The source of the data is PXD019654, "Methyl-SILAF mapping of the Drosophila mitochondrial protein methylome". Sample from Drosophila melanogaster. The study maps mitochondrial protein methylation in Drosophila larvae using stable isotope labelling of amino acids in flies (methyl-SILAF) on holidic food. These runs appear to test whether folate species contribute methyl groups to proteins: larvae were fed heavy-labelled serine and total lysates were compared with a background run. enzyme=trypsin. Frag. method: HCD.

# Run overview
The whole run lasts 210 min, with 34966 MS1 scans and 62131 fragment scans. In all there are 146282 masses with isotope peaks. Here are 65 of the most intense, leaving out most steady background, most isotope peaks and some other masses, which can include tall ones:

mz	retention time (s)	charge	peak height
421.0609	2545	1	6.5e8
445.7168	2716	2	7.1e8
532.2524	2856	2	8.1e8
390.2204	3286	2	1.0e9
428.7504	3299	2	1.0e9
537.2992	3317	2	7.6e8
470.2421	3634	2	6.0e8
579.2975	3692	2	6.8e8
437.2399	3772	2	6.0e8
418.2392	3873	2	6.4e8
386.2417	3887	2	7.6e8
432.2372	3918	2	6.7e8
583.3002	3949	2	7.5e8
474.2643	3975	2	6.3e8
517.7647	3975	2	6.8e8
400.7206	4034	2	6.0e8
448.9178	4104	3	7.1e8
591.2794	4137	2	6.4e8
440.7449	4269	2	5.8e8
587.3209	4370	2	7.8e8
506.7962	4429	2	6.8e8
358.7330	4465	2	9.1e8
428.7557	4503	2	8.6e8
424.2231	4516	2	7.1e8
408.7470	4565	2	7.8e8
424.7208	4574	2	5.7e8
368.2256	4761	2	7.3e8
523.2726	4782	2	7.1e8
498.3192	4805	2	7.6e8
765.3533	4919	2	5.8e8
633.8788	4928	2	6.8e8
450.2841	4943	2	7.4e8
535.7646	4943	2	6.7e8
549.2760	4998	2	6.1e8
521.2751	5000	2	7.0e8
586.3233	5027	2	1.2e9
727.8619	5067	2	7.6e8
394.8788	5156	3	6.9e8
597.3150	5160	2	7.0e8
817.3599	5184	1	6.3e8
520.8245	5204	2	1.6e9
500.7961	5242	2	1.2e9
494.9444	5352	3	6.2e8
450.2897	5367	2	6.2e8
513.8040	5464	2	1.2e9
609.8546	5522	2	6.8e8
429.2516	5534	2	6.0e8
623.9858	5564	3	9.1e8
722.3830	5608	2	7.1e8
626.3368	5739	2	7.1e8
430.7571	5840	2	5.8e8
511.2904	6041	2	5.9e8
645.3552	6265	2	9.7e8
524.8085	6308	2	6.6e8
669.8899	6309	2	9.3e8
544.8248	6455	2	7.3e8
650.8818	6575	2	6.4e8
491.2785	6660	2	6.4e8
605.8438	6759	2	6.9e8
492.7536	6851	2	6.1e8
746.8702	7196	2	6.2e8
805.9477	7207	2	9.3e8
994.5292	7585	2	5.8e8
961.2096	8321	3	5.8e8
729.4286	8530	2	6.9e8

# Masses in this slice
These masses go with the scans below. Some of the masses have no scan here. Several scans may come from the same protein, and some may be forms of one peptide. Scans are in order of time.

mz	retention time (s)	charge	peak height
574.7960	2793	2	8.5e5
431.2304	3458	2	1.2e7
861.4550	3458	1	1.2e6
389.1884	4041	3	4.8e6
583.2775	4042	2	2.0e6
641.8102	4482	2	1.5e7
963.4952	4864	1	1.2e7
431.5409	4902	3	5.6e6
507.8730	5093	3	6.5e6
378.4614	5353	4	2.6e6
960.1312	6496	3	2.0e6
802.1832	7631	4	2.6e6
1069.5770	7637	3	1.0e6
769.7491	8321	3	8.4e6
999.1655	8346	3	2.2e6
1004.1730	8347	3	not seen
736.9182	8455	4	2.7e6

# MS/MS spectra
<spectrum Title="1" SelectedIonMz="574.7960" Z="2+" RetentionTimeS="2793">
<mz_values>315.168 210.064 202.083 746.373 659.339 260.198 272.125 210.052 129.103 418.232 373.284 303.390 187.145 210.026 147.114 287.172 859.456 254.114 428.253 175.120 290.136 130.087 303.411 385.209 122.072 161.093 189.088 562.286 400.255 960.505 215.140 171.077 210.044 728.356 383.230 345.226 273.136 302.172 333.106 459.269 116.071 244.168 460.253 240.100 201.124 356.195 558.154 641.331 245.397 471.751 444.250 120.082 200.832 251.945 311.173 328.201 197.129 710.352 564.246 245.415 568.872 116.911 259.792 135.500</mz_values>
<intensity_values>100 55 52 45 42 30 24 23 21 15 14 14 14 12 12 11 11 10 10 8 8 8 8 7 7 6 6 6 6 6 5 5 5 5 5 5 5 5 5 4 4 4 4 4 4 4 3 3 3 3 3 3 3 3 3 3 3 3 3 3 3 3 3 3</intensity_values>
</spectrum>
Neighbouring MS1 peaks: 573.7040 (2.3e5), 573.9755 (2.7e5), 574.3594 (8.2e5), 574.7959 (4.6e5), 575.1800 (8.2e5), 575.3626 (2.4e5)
Ions assigned: y1-H2O at 129.10 | y1-NH3 at 130.09 | y1 at 147.11 | a2 at 161.09 | b2-H2O at 171.08 | b2 at 189.09 | b3-H2O at 272.13 | y6-NH3^2 at 273.14 | b3 at 290.14 | int(TIS) at 302.17 | b4-H2O at 385.21 | y4 at 418.23 | y10-H2O^2 at 471.75 | y6 at 562.29 | y7-H2O at 641.33 | y7 at 659.34 | y8-H2O at 728.36 | y8 at 746.37 | y9 at 859.46 | y10 at 960.51
Suggested sequence: STTISPGSPSSK, probability 99%

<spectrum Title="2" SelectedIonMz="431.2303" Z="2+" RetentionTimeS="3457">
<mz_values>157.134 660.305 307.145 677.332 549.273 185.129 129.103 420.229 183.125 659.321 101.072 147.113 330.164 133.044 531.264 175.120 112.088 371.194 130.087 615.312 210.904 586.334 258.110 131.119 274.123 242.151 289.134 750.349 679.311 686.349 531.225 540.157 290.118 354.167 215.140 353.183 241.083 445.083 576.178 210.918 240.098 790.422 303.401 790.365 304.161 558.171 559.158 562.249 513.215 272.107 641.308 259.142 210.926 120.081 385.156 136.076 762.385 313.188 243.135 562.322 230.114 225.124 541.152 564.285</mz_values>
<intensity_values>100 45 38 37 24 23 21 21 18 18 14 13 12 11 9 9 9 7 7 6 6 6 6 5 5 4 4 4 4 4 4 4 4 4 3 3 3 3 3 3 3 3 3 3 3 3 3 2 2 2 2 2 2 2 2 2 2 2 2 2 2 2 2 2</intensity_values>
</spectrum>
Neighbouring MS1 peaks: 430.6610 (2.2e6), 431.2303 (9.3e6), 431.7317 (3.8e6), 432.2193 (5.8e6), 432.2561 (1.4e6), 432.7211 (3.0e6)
Ions assigned: immonium Q at 101.07 | y1-H2O at 129.10 | y1-NH3 at 130.09 | immonium C(cam) at 133.04 | y1 at 147.11 | a2 at 157.13 | b2 at 185.13 | int(EL-CO) at 215.14 | int(EL-H2O) at 225.12 | int(QE-CO) at 230.11 | int(QE-H2O) at 240.10 | int(LQ) at 242.15 | int(EL) at 243.14 | int(QE) at 258.11 | int(LC[Carbamidomethyl]) at 274.12 | y2-H2O at 289.13 | y2-NH3 at 290.12 | y2 at 307.15 | b3 at 313.19 | y5-H2O^2 at 330.16 | int(LQE-H2O) at 353.18 | int(LQE) at 371.19 | y3 at 420.23 | int(QELC[Carbamidomethyl]) at 531.23 | y4-H2O at 531.26 | y4 at 549.27 | y5-H2O at 659.32 | y5-NH3 at 660.31 | y5 at 677.33 | y6 at 790.42
Suggested sequence: ALQELC[Carbamidomethyl]K, probability 99%

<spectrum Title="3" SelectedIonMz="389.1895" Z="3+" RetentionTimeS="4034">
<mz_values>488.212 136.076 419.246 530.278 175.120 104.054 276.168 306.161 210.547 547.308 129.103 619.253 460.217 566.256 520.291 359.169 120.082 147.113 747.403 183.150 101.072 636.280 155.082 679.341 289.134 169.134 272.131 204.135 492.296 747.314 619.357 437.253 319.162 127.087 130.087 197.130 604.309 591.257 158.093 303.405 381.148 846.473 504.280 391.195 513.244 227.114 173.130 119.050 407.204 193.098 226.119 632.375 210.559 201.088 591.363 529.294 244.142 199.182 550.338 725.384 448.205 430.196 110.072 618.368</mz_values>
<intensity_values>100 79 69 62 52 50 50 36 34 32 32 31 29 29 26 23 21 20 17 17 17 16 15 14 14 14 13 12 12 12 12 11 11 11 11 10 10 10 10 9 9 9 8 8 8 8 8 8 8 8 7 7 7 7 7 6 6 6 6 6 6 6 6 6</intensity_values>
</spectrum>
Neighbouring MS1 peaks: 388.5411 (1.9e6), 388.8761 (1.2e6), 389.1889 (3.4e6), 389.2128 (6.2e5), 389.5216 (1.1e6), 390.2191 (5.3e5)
Ions assigned: immonium Q at 101.07 | immonium M at 104.05 | y1-NH3 at 158.09 | y1 at 175.12 | b2-NH3 at 227.11 | b2 at 244.14 | y2-NH3 at 289.13 | y2 at 306.16 | b3 at 359.17 | y3 at 419.25 | a4 at 460.22 | b4 at 488.21 | y4-H2O at 529.29 | y4-NH3 at 530.28 | y4 at 547.31 | a5 at 591.26 | b5 at 619.25 | b6 at 747.31
Suggested sequence: SRDEMQLMR, probability 99%
Further peaks fit a co-eluting peptide: YGPVDKLDTR, 3+, precursor 388.54. Ions: y2 at 276.17 | y3 at 391.20 | y4 at 504.28 | y5 at 632.38 | y6 at 747.40 | y7 at 846.47

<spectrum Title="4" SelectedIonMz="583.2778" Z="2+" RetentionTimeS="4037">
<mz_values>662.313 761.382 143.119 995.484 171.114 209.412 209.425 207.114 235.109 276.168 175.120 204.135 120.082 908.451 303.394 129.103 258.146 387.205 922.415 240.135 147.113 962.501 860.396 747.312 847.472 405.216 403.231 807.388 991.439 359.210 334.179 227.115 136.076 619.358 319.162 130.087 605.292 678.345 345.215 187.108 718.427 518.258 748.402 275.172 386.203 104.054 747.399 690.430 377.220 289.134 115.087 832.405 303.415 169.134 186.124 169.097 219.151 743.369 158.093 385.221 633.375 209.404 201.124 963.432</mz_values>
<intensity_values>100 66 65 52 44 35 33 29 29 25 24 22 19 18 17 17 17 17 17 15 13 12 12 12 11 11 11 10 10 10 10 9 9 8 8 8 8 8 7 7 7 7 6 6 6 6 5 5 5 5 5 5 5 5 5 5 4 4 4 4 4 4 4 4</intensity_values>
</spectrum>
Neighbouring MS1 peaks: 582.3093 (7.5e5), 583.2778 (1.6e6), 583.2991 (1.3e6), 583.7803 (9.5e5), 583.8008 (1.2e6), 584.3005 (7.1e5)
Ions assigned: immonium M at 104.05 | y1-NH3 at 158.09 | y1 at 175.12 | b2-NH3 at 227.12 | y2-NH3 at 289.13 | y5 at 678.35 | b6 at 747.31 | y6 at 807.39 | a7 at 832.41 | b7 at 860.40 | y7 at 922.42 | b8 at 991.44
Suggested sequence: SRDEMQLMR, probability 90%
Further peaks fit a co-eluting peptide: AVSFVGSDQAGK, 2+, precursor 583.30. Ions: y1 at 147.11 | b2 at 171.11 | y2 at 204.14 | b3 at 258.15 | y3 at 275.17 | y4 at 403.23 | b4 at 405.22 | y5 at 518.26 | y6 at 605.29 | y7 at 662.31 | y8 at 761.38 | y9 at 908.45 | y10 at 995.48

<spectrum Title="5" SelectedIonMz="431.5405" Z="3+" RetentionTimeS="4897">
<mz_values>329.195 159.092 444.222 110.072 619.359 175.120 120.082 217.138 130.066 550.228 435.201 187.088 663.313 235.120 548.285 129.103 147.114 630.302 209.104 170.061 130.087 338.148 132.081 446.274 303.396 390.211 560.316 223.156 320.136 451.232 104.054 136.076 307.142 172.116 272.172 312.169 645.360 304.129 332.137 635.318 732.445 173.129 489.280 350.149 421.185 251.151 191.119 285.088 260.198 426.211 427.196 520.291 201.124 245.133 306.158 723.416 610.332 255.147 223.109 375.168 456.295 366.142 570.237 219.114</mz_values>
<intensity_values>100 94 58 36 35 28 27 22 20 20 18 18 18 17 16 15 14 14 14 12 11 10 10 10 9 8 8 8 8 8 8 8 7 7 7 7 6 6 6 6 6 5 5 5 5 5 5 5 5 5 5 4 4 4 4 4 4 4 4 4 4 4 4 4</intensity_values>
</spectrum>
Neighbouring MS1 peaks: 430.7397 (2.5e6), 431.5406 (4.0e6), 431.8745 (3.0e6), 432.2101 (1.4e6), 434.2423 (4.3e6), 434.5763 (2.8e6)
Ions assigned: immonium H at 110.07 | immonium W at 159.09 | y1 at 175.12 | int(HA) at 209.10 | int(PH) at 235.12 | y2-NH3 at 255.15 | y2 at 272.17 | int(PHA) at 306.16 | y5-NH3^2 at 307.14 | y3-NH3 at 312.17 | int(HAE-H2O) at 320.14 | y3 at 329.20 | b3-H2O at 332.14 | int(HAE) at 338.15 | b3 at 350.15 | b4 at 421.19 | y4-H2O at 426.21 | y4-NH3 at 427.20 | int(PHAE) at 435.20 | y4 at 444.22 | int(HAEL) at 451.23 | int(PHAEL) at 548.29 | b5 at 550.23 | y5 at 630.30 | a6 at 635.32 | b6 at 663.31
Suggested sequence: DPHAELWDGPR, probability 99%

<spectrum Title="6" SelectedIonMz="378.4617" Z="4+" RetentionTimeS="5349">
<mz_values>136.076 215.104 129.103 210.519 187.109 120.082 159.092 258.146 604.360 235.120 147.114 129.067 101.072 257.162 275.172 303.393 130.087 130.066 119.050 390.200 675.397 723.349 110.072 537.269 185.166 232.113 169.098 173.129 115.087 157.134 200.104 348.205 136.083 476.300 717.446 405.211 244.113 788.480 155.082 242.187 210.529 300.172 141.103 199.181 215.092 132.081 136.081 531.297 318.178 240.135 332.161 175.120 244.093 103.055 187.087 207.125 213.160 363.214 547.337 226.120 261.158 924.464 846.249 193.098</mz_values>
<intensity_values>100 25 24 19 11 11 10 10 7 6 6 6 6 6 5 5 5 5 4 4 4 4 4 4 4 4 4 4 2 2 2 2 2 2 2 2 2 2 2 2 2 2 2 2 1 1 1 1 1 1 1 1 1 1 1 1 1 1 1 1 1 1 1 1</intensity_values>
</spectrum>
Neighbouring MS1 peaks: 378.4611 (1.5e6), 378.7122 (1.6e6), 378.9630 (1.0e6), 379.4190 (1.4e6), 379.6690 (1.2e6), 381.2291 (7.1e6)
Ions assigned: a2 at 101.07 | immonium H at 110.07 | immonium F at 120.08 | b2 at 129.07 | y1-H2O at 129.10 | y1-NH3 at 130.09 | y1 at 147.11 | immonium W at 159.09 | b3 at 200.10 | y2-H2O at 257.16 | y2-NH3 at 258.15 | b6-NH3^2 at 261.16 | y2 at 275.17 | int(PHI) at 348.21 | int(KPH) at 363.21 | y3 at 390.20 | int(LKPH) at 476.30 | y4 at 537.27 | b7 at 675.40 | y5 at 723.35 | b8 at 788.48
Suggested sequence: AGALKPHIWFDQK, probability 99%

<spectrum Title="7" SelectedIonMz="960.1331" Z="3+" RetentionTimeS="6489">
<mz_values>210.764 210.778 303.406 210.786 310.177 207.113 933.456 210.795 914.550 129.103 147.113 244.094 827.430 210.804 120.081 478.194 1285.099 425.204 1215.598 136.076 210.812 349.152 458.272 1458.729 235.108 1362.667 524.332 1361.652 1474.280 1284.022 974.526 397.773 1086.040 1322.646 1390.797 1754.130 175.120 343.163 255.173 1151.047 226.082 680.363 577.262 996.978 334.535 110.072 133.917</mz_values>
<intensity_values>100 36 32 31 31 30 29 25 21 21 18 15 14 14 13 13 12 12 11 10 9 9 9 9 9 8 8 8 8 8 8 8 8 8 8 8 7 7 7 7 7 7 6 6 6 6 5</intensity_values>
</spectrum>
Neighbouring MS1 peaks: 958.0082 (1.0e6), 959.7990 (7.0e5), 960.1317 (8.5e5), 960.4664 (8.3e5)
Ions assigned: immonium H at 110.07 | immonium F at 120.08 | y1-H2O at 129.10 | immonium Y at 136.08 | y1 at 147.11 | a2 at 207.11 | b2 at 235.11 | y2 at 310.18 | int(NEV) at 343.16 | b3 at 349.15 | y3 at 425.20 | b4 at 478.19 | b5 at 577.26 | y6 at 680.36 | y7 at 827.43
Suggested sequence: SFNEVMAETRPGQSEHHLFAAIDYK via the M+1 peak, probability 85%; alternatively none of these, probability 15%

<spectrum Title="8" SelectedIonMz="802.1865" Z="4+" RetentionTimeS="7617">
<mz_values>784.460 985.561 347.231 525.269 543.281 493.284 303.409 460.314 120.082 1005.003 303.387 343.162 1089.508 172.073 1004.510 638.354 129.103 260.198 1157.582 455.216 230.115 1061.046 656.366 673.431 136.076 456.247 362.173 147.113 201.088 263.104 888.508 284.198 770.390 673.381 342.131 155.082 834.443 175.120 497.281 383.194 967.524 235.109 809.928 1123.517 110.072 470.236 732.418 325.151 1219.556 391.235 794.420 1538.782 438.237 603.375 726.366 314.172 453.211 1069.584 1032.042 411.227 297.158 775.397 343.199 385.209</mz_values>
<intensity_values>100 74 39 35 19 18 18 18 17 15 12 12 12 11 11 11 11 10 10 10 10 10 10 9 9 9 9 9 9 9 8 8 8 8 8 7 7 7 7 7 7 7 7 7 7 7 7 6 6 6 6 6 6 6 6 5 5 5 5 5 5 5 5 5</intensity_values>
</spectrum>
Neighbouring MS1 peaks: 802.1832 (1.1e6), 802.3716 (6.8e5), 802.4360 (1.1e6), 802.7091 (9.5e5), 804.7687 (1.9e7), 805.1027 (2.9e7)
Ions assigned: immonium H at 110.07 | y1-H2O at 129.10 | y1 at 147.11 | b2 at 172.07 | y2 at 260.20 | b4-NH3 at 325.15 | int(PDE) at 342.13 | int(PGVE) at 383.19 | int(PTSV) at 385.21 | b5-NH3 at 453.21 | int(PDEL) at 455.22 | b5 at 470.24 | y9^2 at 493.28 | y5 at 603.38 | y6 at 732.42 | y8 at 888.51 | y9 at 985.56 | b19^2 at 1004.51 | b19^2 13C at 1005.00 | b20^2 at 1061.05 | b12-H2O at 1157.58
Suggested sequence: GNLGQPTSVSHPHLIQPDELVPGVELTEIK via the M+1 peak, probability 85%; alternatively none of these, probability 15%

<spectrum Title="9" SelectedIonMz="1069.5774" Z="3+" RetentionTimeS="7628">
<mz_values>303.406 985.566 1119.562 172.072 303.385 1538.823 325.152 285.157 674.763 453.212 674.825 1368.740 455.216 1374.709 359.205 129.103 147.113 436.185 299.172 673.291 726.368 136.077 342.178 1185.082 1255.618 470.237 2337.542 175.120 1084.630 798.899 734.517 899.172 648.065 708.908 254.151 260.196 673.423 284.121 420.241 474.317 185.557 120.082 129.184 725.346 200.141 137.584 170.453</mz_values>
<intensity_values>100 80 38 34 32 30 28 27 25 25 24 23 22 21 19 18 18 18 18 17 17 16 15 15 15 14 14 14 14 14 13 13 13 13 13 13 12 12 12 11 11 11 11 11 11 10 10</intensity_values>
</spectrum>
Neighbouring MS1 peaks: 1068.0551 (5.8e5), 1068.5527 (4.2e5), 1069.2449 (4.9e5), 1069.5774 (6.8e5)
Ions assigned: y1-H2O at 129.10 | y1 at 147.11 | b2 at 172.07 | int(VPG) at 254.15 | y2 at 260.20 | b3 at 285.16 | int(LGQ) at 299.17 | b4-NH3 at 325.15 | b4 at 342.18 | b5-NH3 at 453.21 | int(PDEL) at 455.22 | b5 at 470.24 | y9 at 985.57 | y10 at 1084.63 | b15 at 1538.82
Suggested sequence: GNLGQPTSVSHPHLIQPDELVPGVELTEIK via the M+2 peak, probability 85%; alternatively none of these, probability 15%

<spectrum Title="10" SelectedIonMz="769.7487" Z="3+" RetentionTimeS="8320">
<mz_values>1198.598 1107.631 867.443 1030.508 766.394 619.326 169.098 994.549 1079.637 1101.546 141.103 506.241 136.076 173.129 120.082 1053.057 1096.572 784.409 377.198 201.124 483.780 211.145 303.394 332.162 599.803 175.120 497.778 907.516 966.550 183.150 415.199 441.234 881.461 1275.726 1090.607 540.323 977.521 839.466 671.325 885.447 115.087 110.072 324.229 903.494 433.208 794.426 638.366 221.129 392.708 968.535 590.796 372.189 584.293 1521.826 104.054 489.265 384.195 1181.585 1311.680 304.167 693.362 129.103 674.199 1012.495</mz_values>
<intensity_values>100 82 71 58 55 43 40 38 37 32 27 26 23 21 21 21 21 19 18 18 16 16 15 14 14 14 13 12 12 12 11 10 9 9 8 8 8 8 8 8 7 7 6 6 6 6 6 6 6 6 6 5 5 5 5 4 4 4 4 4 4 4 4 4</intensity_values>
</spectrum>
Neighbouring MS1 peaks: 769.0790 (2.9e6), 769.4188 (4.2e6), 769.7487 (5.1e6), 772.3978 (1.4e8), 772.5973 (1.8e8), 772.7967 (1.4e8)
Ions assigned: immonium M at 104.05 | immonium F at 120.08 | immonium Y at 136.08 | int(PA-CO) at 141.10 | int(PA) at 169.10 | a2 at 173.13 | y1 at 175.12 | int(PL-CO) at 183.15 | b2 at 201.12 | int(PL) at 211.15 | int(PLL) at 324.23 | int(PAY) at 332.16 | b4 at 372.19 | y3 at 377.20 | b7-NH3^2 at 384.20 | b7^2 at 392.71 | int(PAYT) at 433.21 | b8^2 at 441.23 | b9-NH3^2 at 489.27 | b9^2 at 497.78 | y4 at 506.24 | y10-H2O^2 at 590.80 | y10^2 at 599.80 | y5 at 619.33 | b12^2 at 638.37 | int(PAYTFL) at 693.36 | y6 at 766.39 | b7 at 784.41 | y14^2 at 839.47 | y7 at 867.44 | b8 at 881.46 | y15^2 at 903.49 | a9 at 966.55 | b9-NH3 at 977.52 | b9 at 994.55 | y8-H2O at 1012.50 | y8 at 1030.51 | y18^2 at 1053.06 | a10 at 1079.64 | b10-NH3 at 1090.61 | y19^2 at 1096.57 | y9 at 1101.55 | b10 at 1107.63 | y10 at 1198.60 | b12 at 1275.73 | y11 at 1311.68 | y13 at 1521.83
Suggested sequence: LSGNQQRPLLPAYTFLEAMR via the M+2 peak, probability 99%

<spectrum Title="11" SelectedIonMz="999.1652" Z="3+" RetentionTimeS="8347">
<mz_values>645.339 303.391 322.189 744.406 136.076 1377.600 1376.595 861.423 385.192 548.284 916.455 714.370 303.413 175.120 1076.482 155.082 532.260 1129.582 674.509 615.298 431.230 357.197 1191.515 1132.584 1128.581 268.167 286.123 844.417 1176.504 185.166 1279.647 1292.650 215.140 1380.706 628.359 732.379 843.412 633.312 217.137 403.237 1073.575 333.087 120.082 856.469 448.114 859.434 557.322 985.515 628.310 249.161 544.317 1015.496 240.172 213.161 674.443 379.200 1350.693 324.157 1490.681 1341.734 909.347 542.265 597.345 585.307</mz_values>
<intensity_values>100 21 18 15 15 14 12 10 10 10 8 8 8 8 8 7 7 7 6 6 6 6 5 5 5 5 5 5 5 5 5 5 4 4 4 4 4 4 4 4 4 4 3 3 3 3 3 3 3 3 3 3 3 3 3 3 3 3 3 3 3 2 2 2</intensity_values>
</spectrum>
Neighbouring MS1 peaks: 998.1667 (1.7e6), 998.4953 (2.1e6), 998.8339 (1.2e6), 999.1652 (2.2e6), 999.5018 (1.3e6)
Ions assigned: immonium F at 120.08 | immonium Y at 136.08 | int(PG) at 155.08 | y1 at 175.12 | a2 at 185.17 | b2 at 213.16 | int(PGI) at 268.17 | int(PGM) at 286.12 | y2 at 322.19 | int(PPE) at 324.16 | int(DC[Carbamidomethyl]G) at 333.09 | int(VPGM) at 385.19 | int(PGIY) at 431.23 | int(DC[Carbamidomethyl]GD) at 448.11 | int(PGMVF) at 532.26 | int(PGIYI) at 544.32 | y4 at 548.28 | b6 at 597.35 | y5-NH3 at 628.31 | int(PGMVFT) at 633.31 | y5 at 645.34 | y7 at 859.43 | y8 at 916.46 | b10 at 1073.58 | y9 at 1076.48 | y10 at 1191.52 | y12 at 1376.60 | y12 13C at 1377.60
Suggested sequence: IVPGMVFTVEPGIYIGQDC[Carbamidomethyl]GDVPPEFR via the M+3 peak, probability 98%

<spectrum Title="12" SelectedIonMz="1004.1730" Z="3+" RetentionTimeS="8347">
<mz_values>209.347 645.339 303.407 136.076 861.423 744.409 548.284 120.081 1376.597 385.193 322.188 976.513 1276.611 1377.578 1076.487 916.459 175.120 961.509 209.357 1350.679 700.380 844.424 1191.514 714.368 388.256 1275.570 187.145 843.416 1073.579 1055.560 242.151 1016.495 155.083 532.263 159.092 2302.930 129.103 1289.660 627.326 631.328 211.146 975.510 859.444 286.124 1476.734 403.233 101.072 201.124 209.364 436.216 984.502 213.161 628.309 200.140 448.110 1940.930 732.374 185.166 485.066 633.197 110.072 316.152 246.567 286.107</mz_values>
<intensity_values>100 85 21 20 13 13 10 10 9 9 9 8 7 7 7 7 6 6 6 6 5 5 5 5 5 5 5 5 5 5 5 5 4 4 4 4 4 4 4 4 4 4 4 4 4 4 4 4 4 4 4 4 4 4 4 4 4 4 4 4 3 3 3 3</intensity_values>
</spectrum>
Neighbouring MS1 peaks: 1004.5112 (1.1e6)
Ions assigned: immonium Q at 101.07 | immonium F at 120.08 | immonium Y at 136.08 | y1 at 175.12 | a2 at 185.17 | b2 at 213.16 | int(PGM) at 286.12 | y2 at 322.19 | int(VPGM) at 385.19 | int(PGMVF) at 532.26 | y4 at 548.28 | y5-H2O at 627.33 | y5-NH3 at 628.31 | y5 at 645.34 | b7 at 744.41 | y7 at 859.44 | y8 at 916.46 | b10-H2O at 1055.56 | b10 at 1073.58 | y9 at 1076.49 | y10 at 1191.51 | y12 at 1376.60
Suggested sequence: IVPGMVFTVEP[Oxidation]GIYIGQDC[Carbamidomethyl]GDVPPEFR via the M+2 peak, probability 75%; alternatively IVPGM[Oxidation]VFTVEPGIYIGQDC[Carbamidomethyl]GDVPPEFR via the M+2 peak, probability 10%

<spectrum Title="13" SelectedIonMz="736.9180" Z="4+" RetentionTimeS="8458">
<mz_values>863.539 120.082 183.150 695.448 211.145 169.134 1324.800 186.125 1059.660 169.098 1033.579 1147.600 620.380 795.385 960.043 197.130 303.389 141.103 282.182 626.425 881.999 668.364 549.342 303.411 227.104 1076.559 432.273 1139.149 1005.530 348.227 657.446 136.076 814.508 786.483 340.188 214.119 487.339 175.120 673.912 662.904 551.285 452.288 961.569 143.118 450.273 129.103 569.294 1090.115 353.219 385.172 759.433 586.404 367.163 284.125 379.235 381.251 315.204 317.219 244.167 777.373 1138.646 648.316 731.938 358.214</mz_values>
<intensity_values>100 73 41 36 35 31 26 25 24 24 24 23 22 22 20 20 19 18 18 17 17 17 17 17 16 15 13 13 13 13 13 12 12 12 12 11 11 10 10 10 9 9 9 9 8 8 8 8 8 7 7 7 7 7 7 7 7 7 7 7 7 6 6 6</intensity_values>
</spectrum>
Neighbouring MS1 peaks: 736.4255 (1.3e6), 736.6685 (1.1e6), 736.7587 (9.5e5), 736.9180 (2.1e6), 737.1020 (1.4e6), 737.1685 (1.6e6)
Ions assigned: immonium F at 120.08 | y1 at 175.12 | int(GPE) at 284.13 | int(PEL) at 340.19 | int(PLF) at 358.21 | b4-H2O at 367.16 | int(LAVP) at 381.25 | b4 at 385.17 | y4 at 487.34 | b6-H2O at 551.29 | b6 at 569.29 | y5 at 586.40 | y6 at 657.45 | y12^2 at 662.90 | b7 at 668.36 | y21^3 at 759.43 | y7 at 786.48 | y16^2 at 882.00 | y18^2 at 960.04 | y19^2 at 1033.58 | y20^2 at 1090.12 | y21^2 at 1138.65 | y21^2 13C at 1139.15 | y12 at 1324.80
Suggested sequence: TGPELAVPLFGVTEAHPLSQLEAVLAKR via the M+1 peak, probability 90%

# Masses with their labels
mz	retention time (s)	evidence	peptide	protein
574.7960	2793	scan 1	STTISPGSPSSK	GH19483p (Q9W5W7)
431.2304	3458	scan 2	ALQELC[Carbamidomethyl]K	GH19483p (Q9W5W7)
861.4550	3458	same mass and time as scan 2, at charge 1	ALQELC[Carbamidomethyl]K	GH19483p (Q9W5W7)
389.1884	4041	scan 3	SRDEMQLMR	GH19483p (Q9W5W7)
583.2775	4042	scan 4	SRDEMQLMR	GH19483p (Q9W5W7)
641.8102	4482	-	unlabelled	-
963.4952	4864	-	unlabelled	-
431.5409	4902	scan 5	DPHAELWDGPR	GH19483p (Q9W5W7)
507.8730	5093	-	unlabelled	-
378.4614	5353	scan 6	AGALKPHIWFDQK	GH19483p (Q9W5W7)
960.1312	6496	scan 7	SFNEVMAETRPGQSEHHLFAAIDYK via the M+1 peak	GH19483p (Q9W5W7)
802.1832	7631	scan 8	GNLGQPTSVSHPHLIQPDELVPGVELTEIK via the M+1 peak	GH19483p (Q9W5W7)
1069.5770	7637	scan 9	GNLGQPTSVSHPHLIQPDELVPGVELTEIK via the M+2 peak	GH19483p (Q9W5W7)
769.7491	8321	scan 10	LSGNQQRPLLPAYTFLEAMR via the M+2 peak	GH19483p (Q9W5W7)
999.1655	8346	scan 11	IVPGMVFTVEPGIYIGQDC[Carbamidomethyl]GDVPPEFR via the M+3 peak	GH19483p (Q9W5W7)
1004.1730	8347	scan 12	IVPGMVFTVEP[Oxidation]GIYIGQDC[Carbamidomethyl]GDVPPEFR via the M+2 peak (site uncertain)	GH19483p (Q9W5W7)
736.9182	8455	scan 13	TGPELAVPLFGVTEAHPLSQLEAVLAKR via the M+1 peak	GH19483p (Q9W5W7)

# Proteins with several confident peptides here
- Scans 1, 2, 3, 4, 5, 6, 7, 8, 9, 10, 11, 12 and 13: 10 peptides of GH19483p (Dmel\CG9581, Q9W5W7). These scans cover residues 34-45, 65-94, 182-233, 247-266, 270-278, 287-311, 468-494 and 525-531 of its 545 residues.